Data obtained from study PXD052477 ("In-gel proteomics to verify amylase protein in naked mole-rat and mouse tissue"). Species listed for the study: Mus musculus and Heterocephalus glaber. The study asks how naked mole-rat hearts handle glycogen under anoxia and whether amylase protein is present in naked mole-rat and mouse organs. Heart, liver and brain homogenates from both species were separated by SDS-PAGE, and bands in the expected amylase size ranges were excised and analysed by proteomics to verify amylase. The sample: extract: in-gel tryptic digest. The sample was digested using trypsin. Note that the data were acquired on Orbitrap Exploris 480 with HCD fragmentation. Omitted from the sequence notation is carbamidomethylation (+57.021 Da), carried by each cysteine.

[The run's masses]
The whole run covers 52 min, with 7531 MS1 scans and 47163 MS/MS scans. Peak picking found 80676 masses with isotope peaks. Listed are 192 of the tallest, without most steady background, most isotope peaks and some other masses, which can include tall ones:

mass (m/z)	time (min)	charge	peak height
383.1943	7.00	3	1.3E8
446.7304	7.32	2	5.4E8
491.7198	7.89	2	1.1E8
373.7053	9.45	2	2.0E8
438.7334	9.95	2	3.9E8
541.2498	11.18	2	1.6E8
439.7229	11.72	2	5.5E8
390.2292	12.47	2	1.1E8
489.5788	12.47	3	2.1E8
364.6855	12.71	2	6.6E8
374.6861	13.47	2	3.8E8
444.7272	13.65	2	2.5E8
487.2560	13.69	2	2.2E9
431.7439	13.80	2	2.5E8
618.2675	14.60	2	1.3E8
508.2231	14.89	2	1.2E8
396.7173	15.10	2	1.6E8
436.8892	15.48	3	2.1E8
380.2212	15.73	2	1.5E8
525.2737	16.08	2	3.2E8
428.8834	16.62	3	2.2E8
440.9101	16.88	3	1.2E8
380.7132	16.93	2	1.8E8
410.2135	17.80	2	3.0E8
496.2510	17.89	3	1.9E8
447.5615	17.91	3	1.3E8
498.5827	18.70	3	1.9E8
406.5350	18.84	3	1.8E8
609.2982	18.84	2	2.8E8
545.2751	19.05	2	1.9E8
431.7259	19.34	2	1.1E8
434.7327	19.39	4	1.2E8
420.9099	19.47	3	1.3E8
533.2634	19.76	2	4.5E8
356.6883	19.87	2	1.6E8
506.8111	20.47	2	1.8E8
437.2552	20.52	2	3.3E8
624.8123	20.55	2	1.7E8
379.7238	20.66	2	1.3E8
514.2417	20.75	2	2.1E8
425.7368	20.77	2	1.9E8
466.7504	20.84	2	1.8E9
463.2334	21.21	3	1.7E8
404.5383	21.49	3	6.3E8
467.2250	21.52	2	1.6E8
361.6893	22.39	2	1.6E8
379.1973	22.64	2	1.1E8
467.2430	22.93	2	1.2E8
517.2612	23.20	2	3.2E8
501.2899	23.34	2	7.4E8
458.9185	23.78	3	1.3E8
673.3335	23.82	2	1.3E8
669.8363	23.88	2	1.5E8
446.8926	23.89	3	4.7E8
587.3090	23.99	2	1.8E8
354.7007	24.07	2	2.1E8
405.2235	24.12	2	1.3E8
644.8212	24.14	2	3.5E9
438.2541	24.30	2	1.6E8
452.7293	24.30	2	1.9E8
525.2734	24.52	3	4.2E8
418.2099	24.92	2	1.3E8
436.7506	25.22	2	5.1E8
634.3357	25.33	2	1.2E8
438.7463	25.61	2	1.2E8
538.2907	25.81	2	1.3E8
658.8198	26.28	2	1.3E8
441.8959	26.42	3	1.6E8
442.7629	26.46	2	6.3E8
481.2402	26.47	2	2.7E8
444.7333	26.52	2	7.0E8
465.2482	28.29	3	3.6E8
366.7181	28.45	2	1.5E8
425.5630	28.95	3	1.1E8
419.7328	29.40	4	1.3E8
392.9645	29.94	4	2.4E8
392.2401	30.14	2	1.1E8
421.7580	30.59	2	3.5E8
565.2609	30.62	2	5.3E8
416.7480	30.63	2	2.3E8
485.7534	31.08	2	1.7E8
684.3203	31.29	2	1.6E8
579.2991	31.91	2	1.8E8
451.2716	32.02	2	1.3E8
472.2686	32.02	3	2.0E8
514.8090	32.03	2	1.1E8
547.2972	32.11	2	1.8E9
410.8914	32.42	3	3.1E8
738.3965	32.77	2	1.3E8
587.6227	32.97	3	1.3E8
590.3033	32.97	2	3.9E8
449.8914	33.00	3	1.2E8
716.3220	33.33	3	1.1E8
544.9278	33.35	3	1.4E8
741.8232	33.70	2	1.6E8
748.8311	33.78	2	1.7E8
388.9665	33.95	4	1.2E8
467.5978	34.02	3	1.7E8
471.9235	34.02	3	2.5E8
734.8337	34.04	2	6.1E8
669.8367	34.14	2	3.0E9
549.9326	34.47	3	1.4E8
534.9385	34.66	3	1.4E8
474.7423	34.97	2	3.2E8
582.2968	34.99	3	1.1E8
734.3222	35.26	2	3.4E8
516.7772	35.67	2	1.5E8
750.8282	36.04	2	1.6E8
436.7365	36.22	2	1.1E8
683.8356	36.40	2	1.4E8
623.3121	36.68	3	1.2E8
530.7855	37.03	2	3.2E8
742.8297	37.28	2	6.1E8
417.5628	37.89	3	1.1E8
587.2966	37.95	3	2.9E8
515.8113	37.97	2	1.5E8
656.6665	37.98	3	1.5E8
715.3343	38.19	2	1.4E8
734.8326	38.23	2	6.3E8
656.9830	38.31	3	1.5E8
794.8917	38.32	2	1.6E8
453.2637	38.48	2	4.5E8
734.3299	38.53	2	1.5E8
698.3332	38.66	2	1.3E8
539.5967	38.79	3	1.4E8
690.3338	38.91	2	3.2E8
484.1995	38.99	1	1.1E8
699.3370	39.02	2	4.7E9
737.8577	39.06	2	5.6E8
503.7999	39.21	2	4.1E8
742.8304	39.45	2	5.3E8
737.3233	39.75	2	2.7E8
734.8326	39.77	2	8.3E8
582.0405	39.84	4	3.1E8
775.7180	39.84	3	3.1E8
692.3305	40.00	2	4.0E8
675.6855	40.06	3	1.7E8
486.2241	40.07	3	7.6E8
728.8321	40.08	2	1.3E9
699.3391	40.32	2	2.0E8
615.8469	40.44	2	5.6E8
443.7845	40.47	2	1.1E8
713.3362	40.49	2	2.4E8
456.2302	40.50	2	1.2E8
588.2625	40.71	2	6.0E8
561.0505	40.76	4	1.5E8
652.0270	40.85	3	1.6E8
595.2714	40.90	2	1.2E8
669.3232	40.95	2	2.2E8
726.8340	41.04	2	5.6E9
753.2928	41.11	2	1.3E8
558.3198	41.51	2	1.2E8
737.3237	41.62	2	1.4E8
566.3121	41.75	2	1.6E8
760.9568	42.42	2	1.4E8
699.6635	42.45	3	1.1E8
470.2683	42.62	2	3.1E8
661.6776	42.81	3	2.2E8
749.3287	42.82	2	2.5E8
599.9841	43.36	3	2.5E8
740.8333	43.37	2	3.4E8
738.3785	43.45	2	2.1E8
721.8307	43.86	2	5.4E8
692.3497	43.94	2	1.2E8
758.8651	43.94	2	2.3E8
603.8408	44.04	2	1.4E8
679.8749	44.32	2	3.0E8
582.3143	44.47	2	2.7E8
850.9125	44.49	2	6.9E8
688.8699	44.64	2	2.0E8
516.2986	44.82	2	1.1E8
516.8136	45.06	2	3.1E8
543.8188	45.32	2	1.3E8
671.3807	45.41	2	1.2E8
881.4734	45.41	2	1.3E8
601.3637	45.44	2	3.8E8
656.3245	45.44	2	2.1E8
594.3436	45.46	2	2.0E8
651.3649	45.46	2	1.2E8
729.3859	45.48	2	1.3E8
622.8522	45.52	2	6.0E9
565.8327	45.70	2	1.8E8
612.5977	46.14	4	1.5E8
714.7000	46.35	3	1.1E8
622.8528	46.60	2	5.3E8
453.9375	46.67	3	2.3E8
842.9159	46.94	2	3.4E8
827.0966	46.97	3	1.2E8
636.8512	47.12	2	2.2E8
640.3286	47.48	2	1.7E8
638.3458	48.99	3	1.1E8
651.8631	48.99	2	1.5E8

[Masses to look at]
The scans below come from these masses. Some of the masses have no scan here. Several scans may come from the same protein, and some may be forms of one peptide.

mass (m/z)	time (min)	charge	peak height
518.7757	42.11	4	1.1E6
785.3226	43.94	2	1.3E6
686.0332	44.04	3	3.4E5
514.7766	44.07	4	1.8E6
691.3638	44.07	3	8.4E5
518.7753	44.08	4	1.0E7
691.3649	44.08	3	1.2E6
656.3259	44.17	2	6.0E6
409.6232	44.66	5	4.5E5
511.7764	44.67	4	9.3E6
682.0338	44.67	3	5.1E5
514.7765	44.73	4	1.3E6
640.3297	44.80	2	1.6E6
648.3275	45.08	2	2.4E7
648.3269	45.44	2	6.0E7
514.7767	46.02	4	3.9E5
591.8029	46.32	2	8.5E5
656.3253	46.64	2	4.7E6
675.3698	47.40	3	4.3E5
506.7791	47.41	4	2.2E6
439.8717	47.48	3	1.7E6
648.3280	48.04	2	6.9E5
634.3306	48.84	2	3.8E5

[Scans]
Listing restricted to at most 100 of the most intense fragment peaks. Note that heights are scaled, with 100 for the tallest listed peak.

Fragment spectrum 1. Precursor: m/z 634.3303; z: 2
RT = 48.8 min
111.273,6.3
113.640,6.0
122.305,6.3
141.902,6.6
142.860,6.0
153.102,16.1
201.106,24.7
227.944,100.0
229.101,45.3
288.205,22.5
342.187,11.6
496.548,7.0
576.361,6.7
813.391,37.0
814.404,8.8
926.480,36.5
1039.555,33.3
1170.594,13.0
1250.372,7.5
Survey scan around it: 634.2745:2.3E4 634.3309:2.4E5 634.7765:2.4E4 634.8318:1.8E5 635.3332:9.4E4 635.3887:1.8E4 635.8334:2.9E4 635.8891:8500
Proposed peptide: PMILGYW(+3.99)DLR [probable]
Source protein: Glutathione S-transferase (LOC101705794, G5BQX2, Heterocephalus glaber)
Fragment ions: 201.106 a2, 229.101 b2, 288.205 y2, 342.187 b3, 813.391 y6, 926.480 y7, 1039.555 y8, 1170.594 y9

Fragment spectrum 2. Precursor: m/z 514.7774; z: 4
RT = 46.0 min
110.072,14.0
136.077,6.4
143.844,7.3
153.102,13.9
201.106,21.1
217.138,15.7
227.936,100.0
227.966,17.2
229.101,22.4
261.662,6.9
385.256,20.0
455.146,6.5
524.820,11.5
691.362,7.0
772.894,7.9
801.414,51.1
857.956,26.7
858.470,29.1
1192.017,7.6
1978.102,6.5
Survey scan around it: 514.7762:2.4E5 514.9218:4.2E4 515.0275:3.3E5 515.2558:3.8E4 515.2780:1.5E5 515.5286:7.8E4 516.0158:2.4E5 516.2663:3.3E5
Proposed peptide: PMILGYW(+31.99)DLRGISHPIR [probable]
Source protein: Glutathione S-transferase (LOC101705794, G5BQX2, Heterocephalus glaber)
Fragment ions: 110.072 imm. H, 136.077 imm. Y, 201.106 a2, 229.101 b2, 261.662 y4^2, 385.256 y3, 524.820 y9^2, 691.362 y11^2, 772.894 y12^2, 801.414 y13^2, 857.956 y14^2

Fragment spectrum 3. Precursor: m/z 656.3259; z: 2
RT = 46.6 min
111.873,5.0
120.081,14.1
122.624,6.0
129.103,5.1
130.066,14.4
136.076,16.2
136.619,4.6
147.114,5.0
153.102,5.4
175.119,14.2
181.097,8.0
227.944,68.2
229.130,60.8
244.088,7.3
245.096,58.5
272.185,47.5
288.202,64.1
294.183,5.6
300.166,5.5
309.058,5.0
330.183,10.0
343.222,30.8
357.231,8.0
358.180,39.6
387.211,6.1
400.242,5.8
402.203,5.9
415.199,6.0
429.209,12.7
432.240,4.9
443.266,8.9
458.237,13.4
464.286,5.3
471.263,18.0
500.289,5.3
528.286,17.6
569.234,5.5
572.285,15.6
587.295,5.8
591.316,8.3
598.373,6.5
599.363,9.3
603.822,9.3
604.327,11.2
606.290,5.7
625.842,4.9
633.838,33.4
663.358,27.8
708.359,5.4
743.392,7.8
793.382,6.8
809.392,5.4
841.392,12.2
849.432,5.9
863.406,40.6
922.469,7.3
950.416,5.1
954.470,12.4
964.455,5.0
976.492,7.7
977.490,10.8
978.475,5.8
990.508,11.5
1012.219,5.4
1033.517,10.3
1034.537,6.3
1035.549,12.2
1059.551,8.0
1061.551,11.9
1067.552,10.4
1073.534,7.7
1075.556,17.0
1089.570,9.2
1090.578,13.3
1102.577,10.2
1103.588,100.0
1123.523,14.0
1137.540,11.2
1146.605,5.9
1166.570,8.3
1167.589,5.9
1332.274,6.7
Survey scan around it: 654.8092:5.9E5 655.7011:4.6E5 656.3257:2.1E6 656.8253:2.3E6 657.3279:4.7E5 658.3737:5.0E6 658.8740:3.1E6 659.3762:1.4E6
Proposed peptide: PM(+15.99)ILGYW(+31.99)DLR [likely]
Source protein: Glutathione S-transferase (LOC101705794, G5BQX2, Heterocephalus glaber), if the peptide is right
Fragment ions: 136.076 imm. Y, 175.119 y1, 181.097 b2-CH4SO, 245.096 b2, 288.202 y2, 294.183 b3-CH4SO, 330.183 a3, 358.180 b3, 443.266 a4, 464.286 b5-CH4SO, 471.263 b4, 500.289 a5, 528.286 b5, 841.392 y6, 954.470 y7, 1067.552 y8, 1073.534 b9-CH4SO, 1137.540 b9

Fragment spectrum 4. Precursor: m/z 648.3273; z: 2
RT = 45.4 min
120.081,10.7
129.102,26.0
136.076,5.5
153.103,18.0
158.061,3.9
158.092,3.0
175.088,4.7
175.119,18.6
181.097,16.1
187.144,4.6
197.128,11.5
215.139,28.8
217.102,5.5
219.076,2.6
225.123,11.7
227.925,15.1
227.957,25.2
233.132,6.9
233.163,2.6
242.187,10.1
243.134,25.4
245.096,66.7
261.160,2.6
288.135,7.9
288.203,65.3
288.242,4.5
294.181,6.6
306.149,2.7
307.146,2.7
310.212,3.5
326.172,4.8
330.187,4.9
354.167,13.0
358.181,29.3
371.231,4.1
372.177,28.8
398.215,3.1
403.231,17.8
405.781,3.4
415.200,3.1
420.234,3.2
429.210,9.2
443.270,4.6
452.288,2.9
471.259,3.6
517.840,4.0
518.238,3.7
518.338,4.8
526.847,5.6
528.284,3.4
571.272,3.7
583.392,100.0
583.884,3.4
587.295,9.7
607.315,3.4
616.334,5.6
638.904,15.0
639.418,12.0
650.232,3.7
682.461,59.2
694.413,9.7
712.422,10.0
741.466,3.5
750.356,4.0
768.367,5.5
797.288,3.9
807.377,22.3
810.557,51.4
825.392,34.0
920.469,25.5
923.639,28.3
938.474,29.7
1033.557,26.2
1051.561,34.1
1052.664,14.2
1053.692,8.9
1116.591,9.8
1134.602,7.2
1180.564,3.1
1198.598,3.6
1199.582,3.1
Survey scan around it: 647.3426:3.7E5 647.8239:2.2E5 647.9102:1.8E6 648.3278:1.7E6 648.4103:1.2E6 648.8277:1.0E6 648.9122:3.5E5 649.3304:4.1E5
Proposed peptide: PM(+15.99)ILGYW(+15.99)DLR [likely]
Source protein: Glutathione S-transferase (LOC101705794, G5BQX2, Heterocephalus glaber), if the peptide is right
Fragment ions: 136.076 imm. Y, 158.092 y1-NH3, 175.119 y1, 181.097 b2-CH4SO, 217.102 a2, 245.096 b2, 288.203 y2, 294.181 b3-CH4SO, 330.187 a3, 358.181 b3, 403.231 y3, 443.270 a4, 471.259 b4, 528.284 b5, 587.295 y4-H2O, 750.356 y5-H2O, 768.367 y5, 807.377 y6-H2O, 825.392 y6, 920.469 y7-H2O, 938.474 y7, 1033.557 y8-H2O, 1051.561 y8, 1134.602 y9-CH4SO, 1198.598 y9

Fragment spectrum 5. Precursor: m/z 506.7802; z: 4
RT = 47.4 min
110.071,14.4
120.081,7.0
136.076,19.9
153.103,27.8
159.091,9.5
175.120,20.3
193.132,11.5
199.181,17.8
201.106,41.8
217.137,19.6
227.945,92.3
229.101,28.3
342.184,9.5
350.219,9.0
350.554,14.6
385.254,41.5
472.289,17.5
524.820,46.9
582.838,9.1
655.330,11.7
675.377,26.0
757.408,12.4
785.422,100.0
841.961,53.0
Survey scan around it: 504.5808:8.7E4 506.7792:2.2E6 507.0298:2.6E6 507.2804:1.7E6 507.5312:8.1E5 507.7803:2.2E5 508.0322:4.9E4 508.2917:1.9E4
Against scan 2, the neutral mass is about 31.99 Da lighter. Shared peaks include scan 2's b2, y3 and y9^2. Moved by the same mass, divided by the ion's charge: that scan's y11^2 to 675.377, y13^2 to 785.422, y14^2 to 841.961.
Proposed peptide: PMILGYWDLRGISHPIR [probable]
Source protein: Glutathione S-transferase (LOC101705794, G5BQX2, Heterocephalus glaber)
Fragment ions: 110.071 imm. H, 136.076 imm. Y, 159.091 imm. W, 175.120 y1, 193.132 y3^2, 201.106 a2, 229.101 b2, 342.184 b3, 350.219 y9^3, 385.254 y3, 524.820 y9^2, 675.377 y11^2, 785.422 y13^2, 841.961 y14^2

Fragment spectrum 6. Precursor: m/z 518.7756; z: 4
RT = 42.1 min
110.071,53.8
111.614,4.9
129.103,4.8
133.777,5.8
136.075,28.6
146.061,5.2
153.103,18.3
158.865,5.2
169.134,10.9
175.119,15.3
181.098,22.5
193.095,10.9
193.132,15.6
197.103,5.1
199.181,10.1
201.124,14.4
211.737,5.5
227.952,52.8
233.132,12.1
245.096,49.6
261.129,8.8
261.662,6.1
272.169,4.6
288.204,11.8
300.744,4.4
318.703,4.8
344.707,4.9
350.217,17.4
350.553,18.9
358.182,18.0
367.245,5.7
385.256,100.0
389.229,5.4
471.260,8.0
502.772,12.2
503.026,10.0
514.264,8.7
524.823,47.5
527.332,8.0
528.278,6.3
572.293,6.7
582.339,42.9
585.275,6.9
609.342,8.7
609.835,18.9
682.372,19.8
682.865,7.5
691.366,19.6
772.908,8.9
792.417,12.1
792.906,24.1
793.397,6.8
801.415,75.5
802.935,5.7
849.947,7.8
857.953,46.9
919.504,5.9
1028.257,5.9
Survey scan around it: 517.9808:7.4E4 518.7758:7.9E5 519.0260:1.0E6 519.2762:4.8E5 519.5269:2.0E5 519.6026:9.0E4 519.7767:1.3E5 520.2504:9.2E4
Compared with scan 2, the neutral mass is about 15.99 Da heavier. Recurring here: scan 2's y3, y4^2, y9^2, y11^2, y12^2, y13^2 and y14^2. Moved by the same mass: scan 2's b2 to 245.096.
Proposed peptide: PM(+15.99)ILGYW(+31.99)DLRGISHPIR [probable]
Source protein: Glutathione S-transferase (LOC101705794, G5BQX2, Heterocephalus glaber)
Fragment ions: 110.071 imm. H, 136.075 imm. Y, 175.119 y1, 181.098 b2-CH4SO, 193.132 y3^2, 201.124 int(IS), 233.132 int(M(+15.99)I-CO), 245.096 b2, 261.129 int(M(+15.99)I), 261.662 y4^2, 288.204 y2, 350.217 y9^3, 350.553 y9^3 isotope, 358.182 b3, 367.245 y3-H2O, 385.256 y3, 471.260 b4, 502.772 parent-CH4SO^4, 503.026 parent-CH4SO^4 isotope, 514.264 parent-H2O^4, 524.823 y9^2, 528.278 b5, 582.339 y10^2, 609.342 y5, 682.372 y11-H2O^2, 682.865 y11-NH3^2, 691.366 y11^2, 772.908 y12^2, 792.417 y13-H2O^2, 792.906 y13-NH3^2, 801.415 y13^2, 857.953 y14^2

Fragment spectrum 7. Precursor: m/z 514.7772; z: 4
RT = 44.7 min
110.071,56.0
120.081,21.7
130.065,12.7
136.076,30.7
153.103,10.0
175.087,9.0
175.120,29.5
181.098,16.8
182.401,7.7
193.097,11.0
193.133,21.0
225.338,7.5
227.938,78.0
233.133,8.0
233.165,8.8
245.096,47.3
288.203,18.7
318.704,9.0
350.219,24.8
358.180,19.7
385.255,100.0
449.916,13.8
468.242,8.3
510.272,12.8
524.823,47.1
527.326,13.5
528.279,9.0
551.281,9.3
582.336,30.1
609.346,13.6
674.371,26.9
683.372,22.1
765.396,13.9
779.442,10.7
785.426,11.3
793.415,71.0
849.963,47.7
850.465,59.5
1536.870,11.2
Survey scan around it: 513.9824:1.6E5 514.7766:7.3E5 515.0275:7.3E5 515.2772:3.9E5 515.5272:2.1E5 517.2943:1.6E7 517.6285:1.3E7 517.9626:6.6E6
Relative to scan 6, this peptide measures about 15.99 Da lighter. Shared peaks include that scan's y1, y2, y3, y3^2, y5, y9^2, y9^3 and y10^2. Moved by the same mass, divided by the ion's charge: that scan's y11^2 to 683.372, y13^2 to 793.415, y14^2 to 849.963.
Proposed peptide: PM(+15.99)ILGYW(+15.99)DLRGISHPIR [probable]
Source protein: Glutathione S-transferase (LOC101705794, G5BQX2, Heterocephalus glaber)
Fragment ions: 110.071 imm. H, 136.076 imm. Y, 175.120 y1, 181.098 b2-CH4SO, 193.133 y3^2, 245.096 b2, 288.203 y2, 350.219 y9^3, 358.180 b3, 385.255 y3, 510.272 y12^3, 524.823 y9^2, 582.336 y10^2, 609.346 y5, 674.371 y11-H2O^2, 683.372 y11^2, 793.415 y13^2, 849.963 y14^2, 850.465 y14^2 isotope

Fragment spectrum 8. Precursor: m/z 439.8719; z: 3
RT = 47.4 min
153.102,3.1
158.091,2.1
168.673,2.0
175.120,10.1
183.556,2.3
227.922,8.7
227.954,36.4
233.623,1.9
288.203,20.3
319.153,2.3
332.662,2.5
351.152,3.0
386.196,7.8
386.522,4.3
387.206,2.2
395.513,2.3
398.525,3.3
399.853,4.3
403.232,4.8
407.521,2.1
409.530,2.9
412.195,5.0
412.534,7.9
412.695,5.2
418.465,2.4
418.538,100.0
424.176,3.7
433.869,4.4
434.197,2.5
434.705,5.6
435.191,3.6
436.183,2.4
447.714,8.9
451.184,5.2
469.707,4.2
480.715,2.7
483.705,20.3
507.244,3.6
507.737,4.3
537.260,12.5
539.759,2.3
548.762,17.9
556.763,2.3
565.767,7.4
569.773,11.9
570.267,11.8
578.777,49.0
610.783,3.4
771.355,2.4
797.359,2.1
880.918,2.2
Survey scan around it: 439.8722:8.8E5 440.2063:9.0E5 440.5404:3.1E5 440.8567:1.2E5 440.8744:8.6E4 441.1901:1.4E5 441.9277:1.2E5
Proposed peptide: PM(+15.99)ILGYWDLR plus a calcium ion in place of two protons (+37.947 Da), site not determined [possible]
Source protein: Glutathione S-transferase (LOC101705794, G5BQX2, Heterocephalus glaber), if the peptide is right
Fragment ions: 158.091 y1-NH3, 175.120 y1, 288.203 y2, 407.521 y9^3, 418.538 parent-CH4SO^3, 424.176 y6^2, 433.869 parent-H2O^3, 434.197 parent-NH3^3, 480.715 y7^2, 537.260 y8^2, 578.777 y9-CH4SO^2, 610.783 y9^2

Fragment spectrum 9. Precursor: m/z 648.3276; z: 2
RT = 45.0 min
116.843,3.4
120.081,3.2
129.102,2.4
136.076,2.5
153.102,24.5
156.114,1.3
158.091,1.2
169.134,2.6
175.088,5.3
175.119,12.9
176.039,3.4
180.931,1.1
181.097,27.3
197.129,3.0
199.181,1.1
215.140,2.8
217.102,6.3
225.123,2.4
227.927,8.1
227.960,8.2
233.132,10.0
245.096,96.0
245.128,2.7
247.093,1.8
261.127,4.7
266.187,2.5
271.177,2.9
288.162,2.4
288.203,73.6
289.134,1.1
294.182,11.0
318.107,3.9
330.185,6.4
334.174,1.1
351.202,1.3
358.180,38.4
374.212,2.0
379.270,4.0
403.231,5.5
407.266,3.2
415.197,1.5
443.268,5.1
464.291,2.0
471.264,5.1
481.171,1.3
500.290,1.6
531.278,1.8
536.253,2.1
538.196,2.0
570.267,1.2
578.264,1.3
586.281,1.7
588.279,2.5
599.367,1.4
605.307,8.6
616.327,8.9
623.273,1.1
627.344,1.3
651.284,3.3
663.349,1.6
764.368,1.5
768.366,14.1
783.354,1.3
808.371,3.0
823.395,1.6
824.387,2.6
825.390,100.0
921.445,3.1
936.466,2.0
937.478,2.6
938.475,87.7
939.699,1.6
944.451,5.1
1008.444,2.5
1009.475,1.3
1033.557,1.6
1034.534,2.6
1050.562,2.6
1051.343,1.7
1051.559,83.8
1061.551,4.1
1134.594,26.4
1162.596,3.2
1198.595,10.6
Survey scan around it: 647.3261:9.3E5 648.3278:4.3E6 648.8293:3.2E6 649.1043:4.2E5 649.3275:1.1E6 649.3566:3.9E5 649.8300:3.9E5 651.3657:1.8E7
Against scan 7, the neutral mass is about 760.44 Da lighter. The peaks in common include scan 7's b2, b3, y1 and y2.
Proposed peptide: PM(+15.99)ILGYW(+15.99)DLR [probable]
Source protein: Glutathione S-transferase (LOC101705794, G5BQX2, Heterocephalus glaber)
Fragment ions: 136.076 imm. Y, 158.091 y1-NH3, 175.119 y1, 181.097 b2-CH4SO, 217.102 a2, 233.132 int(M(+15.99)I-CO), 245.096 b2, 261.127 int(M(+15.99)I), 271.177 y2-NH3, 288.203 y2, 294.182 b3-CH4SO, 318.107 int(W(+15.99)D), 330.185 a3, 334.174 int(LGY), 358.180 b3, 374.212 int(M(+15.99)IL), 403.231 y3, 407.266 b4-CH4SO, 443.268 a4, 464.291 b5-CH4SO, 471.264 b4, 481.171 int(YW(+15.99)D), 536.253 int(LGYW(+15.99)), 538.196 int(GYW(+15.99)D), 588.279 y4-NH3, 605.307 y4, 616.327 parent-CH4SO^2, 768.366 y5, 808.371 y6-NH3, 825.390 y6, 921.445 y7-NH3, 938.475 y7, 944.451 b8-CH4SO, 1008.444 b8, 1033.557 y8-H2O, 1034.534 y8-NH3, 1051.559 y8, 1134.594 y9-CH4SO, 1198.595 y9

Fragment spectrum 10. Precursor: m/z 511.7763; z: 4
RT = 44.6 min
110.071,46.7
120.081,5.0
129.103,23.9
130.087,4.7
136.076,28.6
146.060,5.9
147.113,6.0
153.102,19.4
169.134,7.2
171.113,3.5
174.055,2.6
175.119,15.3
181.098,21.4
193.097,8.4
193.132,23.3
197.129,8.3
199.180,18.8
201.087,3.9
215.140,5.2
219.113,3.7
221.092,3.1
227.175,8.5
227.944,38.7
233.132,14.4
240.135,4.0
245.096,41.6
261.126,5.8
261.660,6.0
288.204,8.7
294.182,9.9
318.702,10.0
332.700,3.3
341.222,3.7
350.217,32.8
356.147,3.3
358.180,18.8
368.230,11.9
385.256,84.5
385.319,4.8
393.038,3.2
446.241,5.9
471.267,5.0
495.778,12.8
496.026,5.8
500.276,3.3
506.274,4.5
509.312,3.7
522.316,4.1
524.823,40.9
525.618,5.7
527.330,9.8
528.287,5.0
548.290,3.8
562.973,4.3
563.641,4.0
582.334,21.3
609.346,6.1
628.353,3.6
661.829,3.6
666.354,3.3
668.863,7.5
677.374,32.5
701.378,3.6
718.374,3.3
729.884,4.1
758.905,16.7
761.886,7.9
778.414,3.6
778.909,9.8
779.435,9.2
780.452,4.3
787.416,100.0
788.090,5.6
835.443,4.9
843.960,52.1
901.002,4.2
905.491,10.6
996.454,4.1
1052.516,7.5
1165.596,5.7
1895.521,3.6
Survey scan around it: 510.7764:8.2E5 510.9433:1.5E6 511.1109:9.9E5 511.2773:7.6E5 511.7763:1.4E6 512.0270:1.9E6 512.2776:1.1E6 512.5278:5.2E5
Against scan 7, the neutral mass is about 12.00 Da lighter. Recurring here: that scan's y1, y2, y3, y3^2, y5, y9^2, y9^3 and y10^2. Shifted by that mass, divided by the ion's charge: that scan's y11^2 to 677.374, y12^3 to 506.274, y13^2 to 787.416, y14^2 to 843.960.
Proposed peptide: PM(+15.99)ILGYW(+3.99)DLRGISHPIR [probable]
Source protein: Glutathione S-transferase (LOC101705794, G5BQX2, Heterocephalus glaber)
Fragment ions: 110.071 imm. H, 136.076 imm. Y, 171.113 int(LG), 175.119 y1, 181.098 b2-CH4SO, 193.097 int(GY-CO), 193.132 y3^2, 199.180 int(IL-CO), 221.092 int(GY), 227.175 int(IL), 233.132 int(M(+15.99)I-CO), 245.096 b2, 261.126 int(M(+15.99)I), 261.660 y4^2, 288.204 y2, 294.182 b3-CH4SO, 350.217 y9^3, 358.180 b3, 368.230 y3-NH3, 385.256 y3, 471.267 b4, 495.778 parent-CH4SO^4, 496.026 parent-CH4SO^4 isotope, 506.274 y12^3, 522.316 y4, 524.823 y9^2, 528.287 b5, 562.973 y14^3, 582.334 y10^2, 609.346 y5, 661.829 b11^2, 668.863 y11-NH3^2, 677.374 y11^2, 718.374 b12^2, 758.905 y12^2, 761.886 b13^2, 778.414 y13-H2O^2, 778.909 y13-NH3^2, 787.416 y13^2, 835.443 y14-NH3^2, 843.960 y14^2, 996.454 b8

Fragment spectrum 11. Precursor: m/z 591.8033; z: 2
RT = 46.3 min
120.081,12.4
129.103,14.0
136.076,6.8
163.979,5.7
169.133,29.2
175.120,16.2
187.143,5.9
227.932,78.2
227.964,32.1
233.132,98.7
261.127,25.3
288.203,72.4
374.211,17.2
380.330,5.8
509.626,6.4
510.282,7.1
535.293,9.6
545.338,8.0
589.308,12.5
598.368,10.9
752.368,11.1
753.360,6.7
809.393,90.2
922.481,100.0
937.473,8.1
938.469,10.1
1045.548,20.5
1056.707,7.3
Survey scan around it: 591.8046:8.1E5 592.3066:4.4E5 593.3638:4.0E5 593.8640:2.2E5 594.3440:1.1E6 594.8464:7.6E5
Proposed peptide: M(+15.99)ILGYWDLR [confident]
Source protein: Glutathione S-transferase (LOC101705794, G5BQX2, Heterocephalus glaber)
Fragment ions: 136.076 imm. Y, 175.120 y1, 233.132 a2, 261.127 b2, 288.203 y2, 374.211 b3, 589.308 y4, 752.368 y5, 809.393 y6, 922.481 y7

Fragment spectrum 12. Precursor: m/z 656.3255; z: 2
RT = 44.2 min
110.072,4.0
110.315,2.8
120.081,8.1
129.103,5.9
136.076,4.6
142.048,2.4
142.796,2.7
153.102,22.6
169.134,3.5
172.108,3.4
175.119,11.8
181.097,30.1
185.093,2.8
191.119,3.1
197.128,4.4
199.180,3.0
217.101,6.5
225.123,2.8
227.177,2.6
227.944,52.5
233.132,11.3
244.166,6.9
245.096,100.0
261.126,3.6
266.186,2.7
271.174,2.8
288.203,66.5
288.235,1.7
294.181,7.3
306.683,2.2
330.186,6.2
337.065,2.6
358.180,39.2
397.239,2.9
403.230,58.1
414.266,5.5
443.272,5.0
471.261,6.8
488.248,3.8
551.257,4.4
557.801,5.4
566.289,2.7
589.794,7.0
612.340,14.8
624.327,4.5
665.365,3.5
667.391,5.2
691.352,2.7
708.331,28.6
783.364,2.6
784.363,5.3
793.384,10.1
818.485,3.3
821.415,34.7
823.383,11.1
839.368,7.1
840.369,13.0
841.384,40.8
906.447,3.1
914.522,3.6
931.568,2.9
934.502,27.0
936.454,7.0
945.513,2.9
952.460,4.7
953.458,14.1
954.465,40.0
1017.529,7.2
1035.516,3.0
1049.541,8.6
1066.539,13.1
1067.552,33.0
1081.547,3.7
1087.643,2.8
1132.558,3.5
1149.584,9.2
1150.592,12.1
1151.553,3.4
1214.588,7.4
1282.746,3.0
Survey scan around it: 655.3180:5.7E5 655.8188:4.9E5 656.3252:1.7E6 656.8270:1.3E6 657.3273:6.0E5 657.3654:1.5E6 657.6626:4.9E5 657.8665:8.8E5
Relative to scan 9, the neutral mass is about 16.00 Da heavier. Shared peaks include that scan's b2, b3, b4, y1, y2 and y3. Shifted by that mass: scan 9's y5 to 784.363, y6 to 841.384, y7 to 954.465, y8 to 1067.552, y9 to 1214.588.
Proposed peptide: PM(+15.99)ILGYW(+31.99)DLR [probable]
Source protein: Glutathione S-transferase (LOC101705794, G5BQX2, Heterocephalus glaber)
Fragment ions: 136.076 imm. Y, 175.119 y1, 181.097 b2-CH4SO, 199.180 int(IL-CO), 217.101 a2, 227.177 int(IL), 233.132 int(M(+15.99)I-CO), 245.096 b2, 261.126 int(M(+15.99)I), 271.174 y2-NH3, 288.203 y2, 294.181 b3-CH4SO, 330.186 a3, 358.180 b3, 403.230 y3, 443.272 a4, 471.261 b4, 624.327 parent-CH4SO^2, 691.352 b6, 784.363 y5, 841.384 y6, 936.454 y7-H2O, 954.465 y7, 1049.541 y8-H2O, 1067.552 y8, 1150.592 y9-CH4SO, 1214.588 y9

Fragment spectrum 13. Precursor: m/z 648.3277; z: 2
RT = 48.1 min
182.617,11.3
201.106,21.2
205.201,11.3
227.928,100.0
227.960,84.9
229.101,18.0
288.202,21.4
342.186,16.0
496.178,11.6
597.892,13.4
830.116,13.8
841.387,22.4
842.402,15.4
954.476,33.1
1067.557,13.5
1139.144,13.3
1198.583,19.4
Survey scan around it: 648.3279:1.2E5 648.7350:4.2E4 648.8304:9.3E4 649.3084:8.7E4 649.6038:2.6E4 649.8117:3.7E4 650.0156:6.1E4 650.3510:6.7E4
Against scan 12, this peptide measures about 16.00 Da lighter. Recurring here: scan 12's y2, y6, y7 and y8. Shifted by that mass: that scan's b2 to 229.101, b3 to 342.186.
Proposed peptide: PMILGYW(+31.99)DLR [probable]
Source protein: Glutathione S-transferase (LOC101705794, G5BQX2, Heterocephalus glaber)
Fragment ions: 201.106 a2, 229.101 b2, 288.202 y2, 342.186 b3, 841.387 y6, 954.476 y7, 1067.557 y8

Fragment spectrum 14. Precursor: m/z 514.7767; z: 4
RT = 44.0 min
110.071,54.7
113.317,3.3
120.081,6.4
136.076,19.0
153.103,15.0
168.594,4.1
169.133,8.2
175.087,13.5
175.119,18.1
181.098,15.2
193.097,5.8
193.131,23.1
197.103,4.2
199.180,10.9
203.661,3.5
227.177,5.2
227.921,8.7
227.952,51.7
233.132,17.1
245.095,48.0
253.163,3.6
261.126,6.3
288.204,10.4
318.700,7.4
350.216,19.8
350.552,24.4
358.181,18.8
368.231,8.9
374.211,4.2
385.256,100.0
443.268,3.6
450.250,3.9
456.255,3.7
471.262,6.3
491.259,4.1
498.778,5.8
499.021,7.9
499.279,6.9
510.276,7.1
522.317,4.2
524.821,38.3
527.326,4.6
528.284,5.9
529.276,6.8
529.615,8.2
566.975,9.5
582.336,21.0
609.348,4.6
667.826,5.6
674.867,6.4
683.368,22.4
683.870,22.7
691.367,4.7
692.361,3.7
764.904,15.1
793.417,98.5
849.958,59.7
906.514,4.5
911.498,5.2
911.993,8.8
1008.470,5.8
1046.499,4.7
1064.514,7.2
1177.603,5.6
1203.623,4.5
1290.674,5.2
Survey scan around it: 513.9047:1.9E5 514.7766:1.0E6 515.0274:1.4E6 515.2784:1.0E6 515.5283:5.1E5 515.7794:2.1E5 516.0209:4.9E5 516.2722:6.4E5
Same precursor as scan 7. Recurring here: scan 7's y5, y9^2, y9^3, y10^2, y11^2, y12^3, y13^2 and y14^2.
Proposed peptide: PM(+15.99)ILGYW(+15.99)DLRGISHPIR [probable]
Source protein: Glutathione S-transferase (LOC101705794, G5BQX2, Heterocephalus glaber)
Fragment ions: 110.071 imm. H, 136.076 imm. Y, 175.119 y1, 181.098 b2-CH4SO, 193.131 y3^2, 199.180 int(IL-CO), 227.177 int(IL), 233.132 int(M(+15.99)I-CO), 245.095 b2, 261.126 int(M(+15.99)I), 288.204 y2, 350.216 y9^3, 350.552 y9^3 isotope, 358.181 b3, 368.231 y3-NH3, 374.211 int(M(+15.99)IL), 385.256 y3, 443.268 a4, 471.262 b4, 498.778 parent-CH4SO^4, 510.276 y12^3, 522.317 y4, 524.821 y9^2, 528.284 b5, 529.276 y13^3, 529.615 y13^3 isotope, 566.975 y14^3, 582.336 y10^2, 609.348 y5, 667.826 b11^2, 674.867 y11-NH3^2, 683.368 y11^2, 683.870 y11^2 isotope, 764.904 y12^2, 793.417 y13^2, 849.958 y14^2, 906.514 y15^2

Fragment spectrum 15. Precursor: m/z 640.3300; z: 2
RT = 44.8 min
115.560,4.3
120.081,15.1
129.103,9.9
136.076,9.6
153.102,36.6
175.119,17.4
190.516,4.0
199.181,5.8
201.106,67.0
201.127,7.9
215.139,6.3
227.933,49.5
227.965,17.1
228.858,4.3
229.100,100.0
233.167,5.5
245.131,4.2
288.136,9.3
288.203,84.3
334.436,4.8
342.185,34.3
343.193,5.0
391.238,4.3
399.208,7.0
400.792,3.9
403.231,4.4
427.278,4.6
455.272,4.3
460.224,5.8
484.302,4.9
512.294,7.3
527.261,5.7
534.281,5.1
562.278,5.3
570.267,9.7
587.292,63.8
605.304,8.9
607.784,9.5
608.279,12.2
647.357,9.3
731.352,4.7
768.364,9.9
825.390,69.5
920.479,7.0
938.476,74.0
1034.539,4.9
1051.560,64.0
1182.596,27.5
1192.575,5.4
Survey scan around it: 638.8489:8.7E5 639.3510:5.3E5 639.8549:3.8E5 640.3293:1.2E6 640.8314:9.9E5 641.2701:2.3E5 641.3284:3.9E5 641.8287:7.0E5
Compared with scan 9, this peptide measures about 16.00 Da lighter. Shared peaks include scan 9's y1, y2, y3, y4, y5, y6, y7 and y8. Shifted by that mass: scan 9's b2 to 229.100, b3 to 342.185, b4 to 455.272, y9 to 1182.596.
Proposed peptide: PMILGYW(+15.99)DLR [probable]
Source protein: Glutathione S-transferase (LOC101705794, G5BQX2, Heterocephalus glaber)
Fragment ions: 136.076 imm. Y, 175.119 y1, 201.106 a2, 229.100 b2, 245.131 int(MI), 288.203 y2, 342.185 b3, 403.231 y3, 427.278 a4, 455.272 b4, 512.294 b5, 587.292 y4-H2O, 605.304 y4, 768.364 y5, 825.390 y6, 938.476 y7, 1034.539 y8-NH3, 1051.560 y8, 1182.596 y9

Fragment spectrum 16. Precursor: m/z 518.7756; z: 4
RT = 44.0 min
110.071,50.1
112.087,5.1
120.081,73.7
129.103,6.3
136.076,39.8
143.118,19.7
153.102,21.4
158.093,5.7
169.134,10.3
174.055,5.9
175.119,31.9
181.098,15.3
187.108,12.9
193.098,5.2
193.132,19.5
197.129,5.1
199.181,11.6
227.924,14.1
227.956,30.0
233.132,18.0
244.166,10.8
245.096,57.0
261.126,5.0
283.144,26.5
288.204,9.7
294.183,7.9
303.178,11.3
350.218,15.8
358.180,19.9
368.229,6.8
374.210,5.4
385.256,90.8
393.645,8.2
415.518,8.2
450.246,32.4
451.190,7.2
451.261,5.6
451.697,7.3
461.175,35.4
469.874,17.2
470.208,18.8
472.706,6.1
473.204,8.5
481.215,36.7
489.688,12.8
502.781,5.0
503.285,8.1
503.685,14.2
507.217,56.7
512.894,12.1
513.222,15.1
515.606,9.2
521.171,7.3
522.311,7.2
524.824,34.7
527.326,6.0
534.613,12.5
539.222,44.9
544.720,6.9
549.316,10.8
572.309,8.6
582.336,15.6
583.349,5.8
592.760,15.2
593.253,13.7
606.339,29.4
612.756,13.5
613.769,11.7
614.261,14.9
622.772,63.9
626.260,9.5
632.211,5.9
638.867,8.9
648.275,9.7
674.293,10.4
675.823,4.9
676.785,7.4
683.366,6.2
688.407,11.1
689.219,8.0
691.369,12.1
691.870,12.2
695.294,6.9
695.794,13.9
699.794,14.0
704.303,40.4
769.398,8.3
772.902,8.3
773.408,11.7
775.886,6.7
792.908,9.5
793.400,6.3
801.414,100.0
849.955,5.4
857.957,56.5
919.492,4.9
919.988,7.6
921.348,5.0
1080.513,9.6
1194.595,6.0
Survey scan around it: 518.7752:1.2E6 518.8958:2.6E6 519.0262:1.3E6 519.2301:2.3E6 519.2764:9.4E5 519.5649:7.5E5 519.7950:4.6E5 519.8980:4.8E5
Same precursor as scan 6, but 2 min later. The peaks in common include that scan's y3^2, y9^2, y9^3, y10^2, y11^2, y12^2, y13^2 and y14^2.
Proposed peptide: PM(+15.99)ILGYW(+31.99)DLRGISHPIR [probable]
Source protein: Glutathione S-transferase (LOC101705794, G5BQX2, Heterocephalus glaber)
Fragment ions: 110.071 imm. H, 112.087 imm. R-NH3, 136.076 imm. Y, 158.093 y1-NH3, 175.119 y1, 181.098 b2-CH4SO, 193.132 y3^2, 245.096 b2, 288.204 y2, 294.183 b3-CH4SO, 350.218 y9^3, 358.180 b3, 368.229 y3-NH3, 374.210 int(M(+15.99)IL), 385.256 y3, 515.606 y12^3, 522.311 y4, 524.824 y9^2, 534.613 y13^3, 572.309 y14^3, 582.336 y10^2, 675.823 b11^2, 691.369 y11^2, 691.870 y11^2 isotope, 772.902 y12^2, 773.408 y12^2 isotope, 775.886 b13^2, 792.908 y13-NH3^2, 801.414 y13^2, 857.957 y14^2

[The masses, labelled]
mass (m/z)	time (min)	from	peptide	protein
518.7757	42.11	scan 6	PM(+15.99)ILGYW(+31.99)DLRGISHPIR	Glutathione S-transferase (G5BQX2)
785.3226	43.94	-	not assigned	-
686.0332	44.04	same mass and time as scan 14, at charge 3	PM(+15.99)ILGYW(+15.99)DLRGISHPIR	Glutathione S-transferase (G5BQX2)
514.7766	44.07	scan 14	PM(+15.99)ILGYW(+15.99)DLRGISHPIR	Glutathione S-transferase (G5BQX2)
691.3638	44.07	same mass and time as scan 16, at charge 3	PM(+15.99)ILGYW(+31.99)DLRGISHPIR	Glutathione S-transferase (G5BQX2)
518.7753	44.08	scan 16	PM(+15.99)ILGYW(+31.99)DLRGISHPIR	Glutathione S-transferase (G5BQX2)
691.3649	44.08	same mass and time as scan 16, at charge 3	PM(+15.99)ILGYW(+31.99)DLRGISHPIR	Glutathione S-transferase (G5BQX2)
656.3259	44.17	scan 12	PM(+15.99)ILGYW(+31.99)DLR	Glutathione S-transferase (G5BQX2)
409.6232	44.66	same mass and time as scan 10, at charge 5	PM(+15.99)ILGYW(+3.99)DLRGISHPIR	Glutathione S-transferase (G5BQX2)
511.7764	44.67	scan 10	PM(+15.99)ILGYW(+3.99)DLRGISHPIR	Glutathione S-transferase (G5BQX2)
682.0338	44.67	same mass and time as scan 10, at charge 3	PM(+15.99)ILGYW(+3.99)DLRGISHPIR	Glutathione S-transferase (G5BQX2)
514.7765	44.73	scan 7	PM(+15.99)ILGYW(+15.99)DLRGISHPIR	Glutathione S-transferase (G5BQX2)
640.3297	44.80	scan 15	PMILGYW(+15.99)DLR	Glutathione S-transferase (G5BQX2)
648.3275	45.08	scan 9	PM(+15.99)ILGYW(+15.99)DLR	Glutathione S-transferase (G5BQX2)
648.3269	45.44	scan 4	PM(+15.99)ILGYW(+15.99)DLR (uncertain)	Glutathione S-transferase (G5BQX2), if the peptide is right
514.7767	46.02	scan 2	PMILGYW(+31.99)DLRGISHPIR	Glutathione S-transferase (G5BQX2)
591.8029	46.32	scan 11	M(+15.99)ILGYWDLR	Glutathione S-transferase (G5BQX2)
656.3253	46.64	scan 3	PM(+15.99)ILGYW(+31.99)DLR (uncertain)	Glutathione S-transferase (G5BQX2), if the peptide is right
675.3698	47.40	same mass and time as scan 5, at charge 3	PMILGYWDLRGISHPIR	Glutathione S-transferase (G5BQX2)
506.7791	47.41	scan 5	PMILGYWDLRGISHPIR	Glutathione S-transferase (G5BQX2)
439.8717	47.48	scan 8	PM(+15.99)ILGYWDLR with a calcium ion in place of two protons (+37.947 Da); the site is not settled (only a guess)	Glutathione S-transferase (G5BQX2), if the peptide is right
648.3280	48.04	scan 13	PMILGYW(+31.99)DLR	Glutathione S-transferase (G5BQX2)
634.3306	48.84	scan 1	PMILGYW(+3.99)DLR	Glutathione S-transferase (G5BQX2)

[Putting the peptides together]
- Scans 1, 2, 5, 6, 7, 9, 10, 11, 12, 13, 14, 15 and 16: 3 peptides of Glutathione S-transferase (LOC101705794, G5BQX2, Heterocephalus glaber). These scans cover residues 2-18 of its 218 residues. Scans 3, 4 and 8 may belong here too.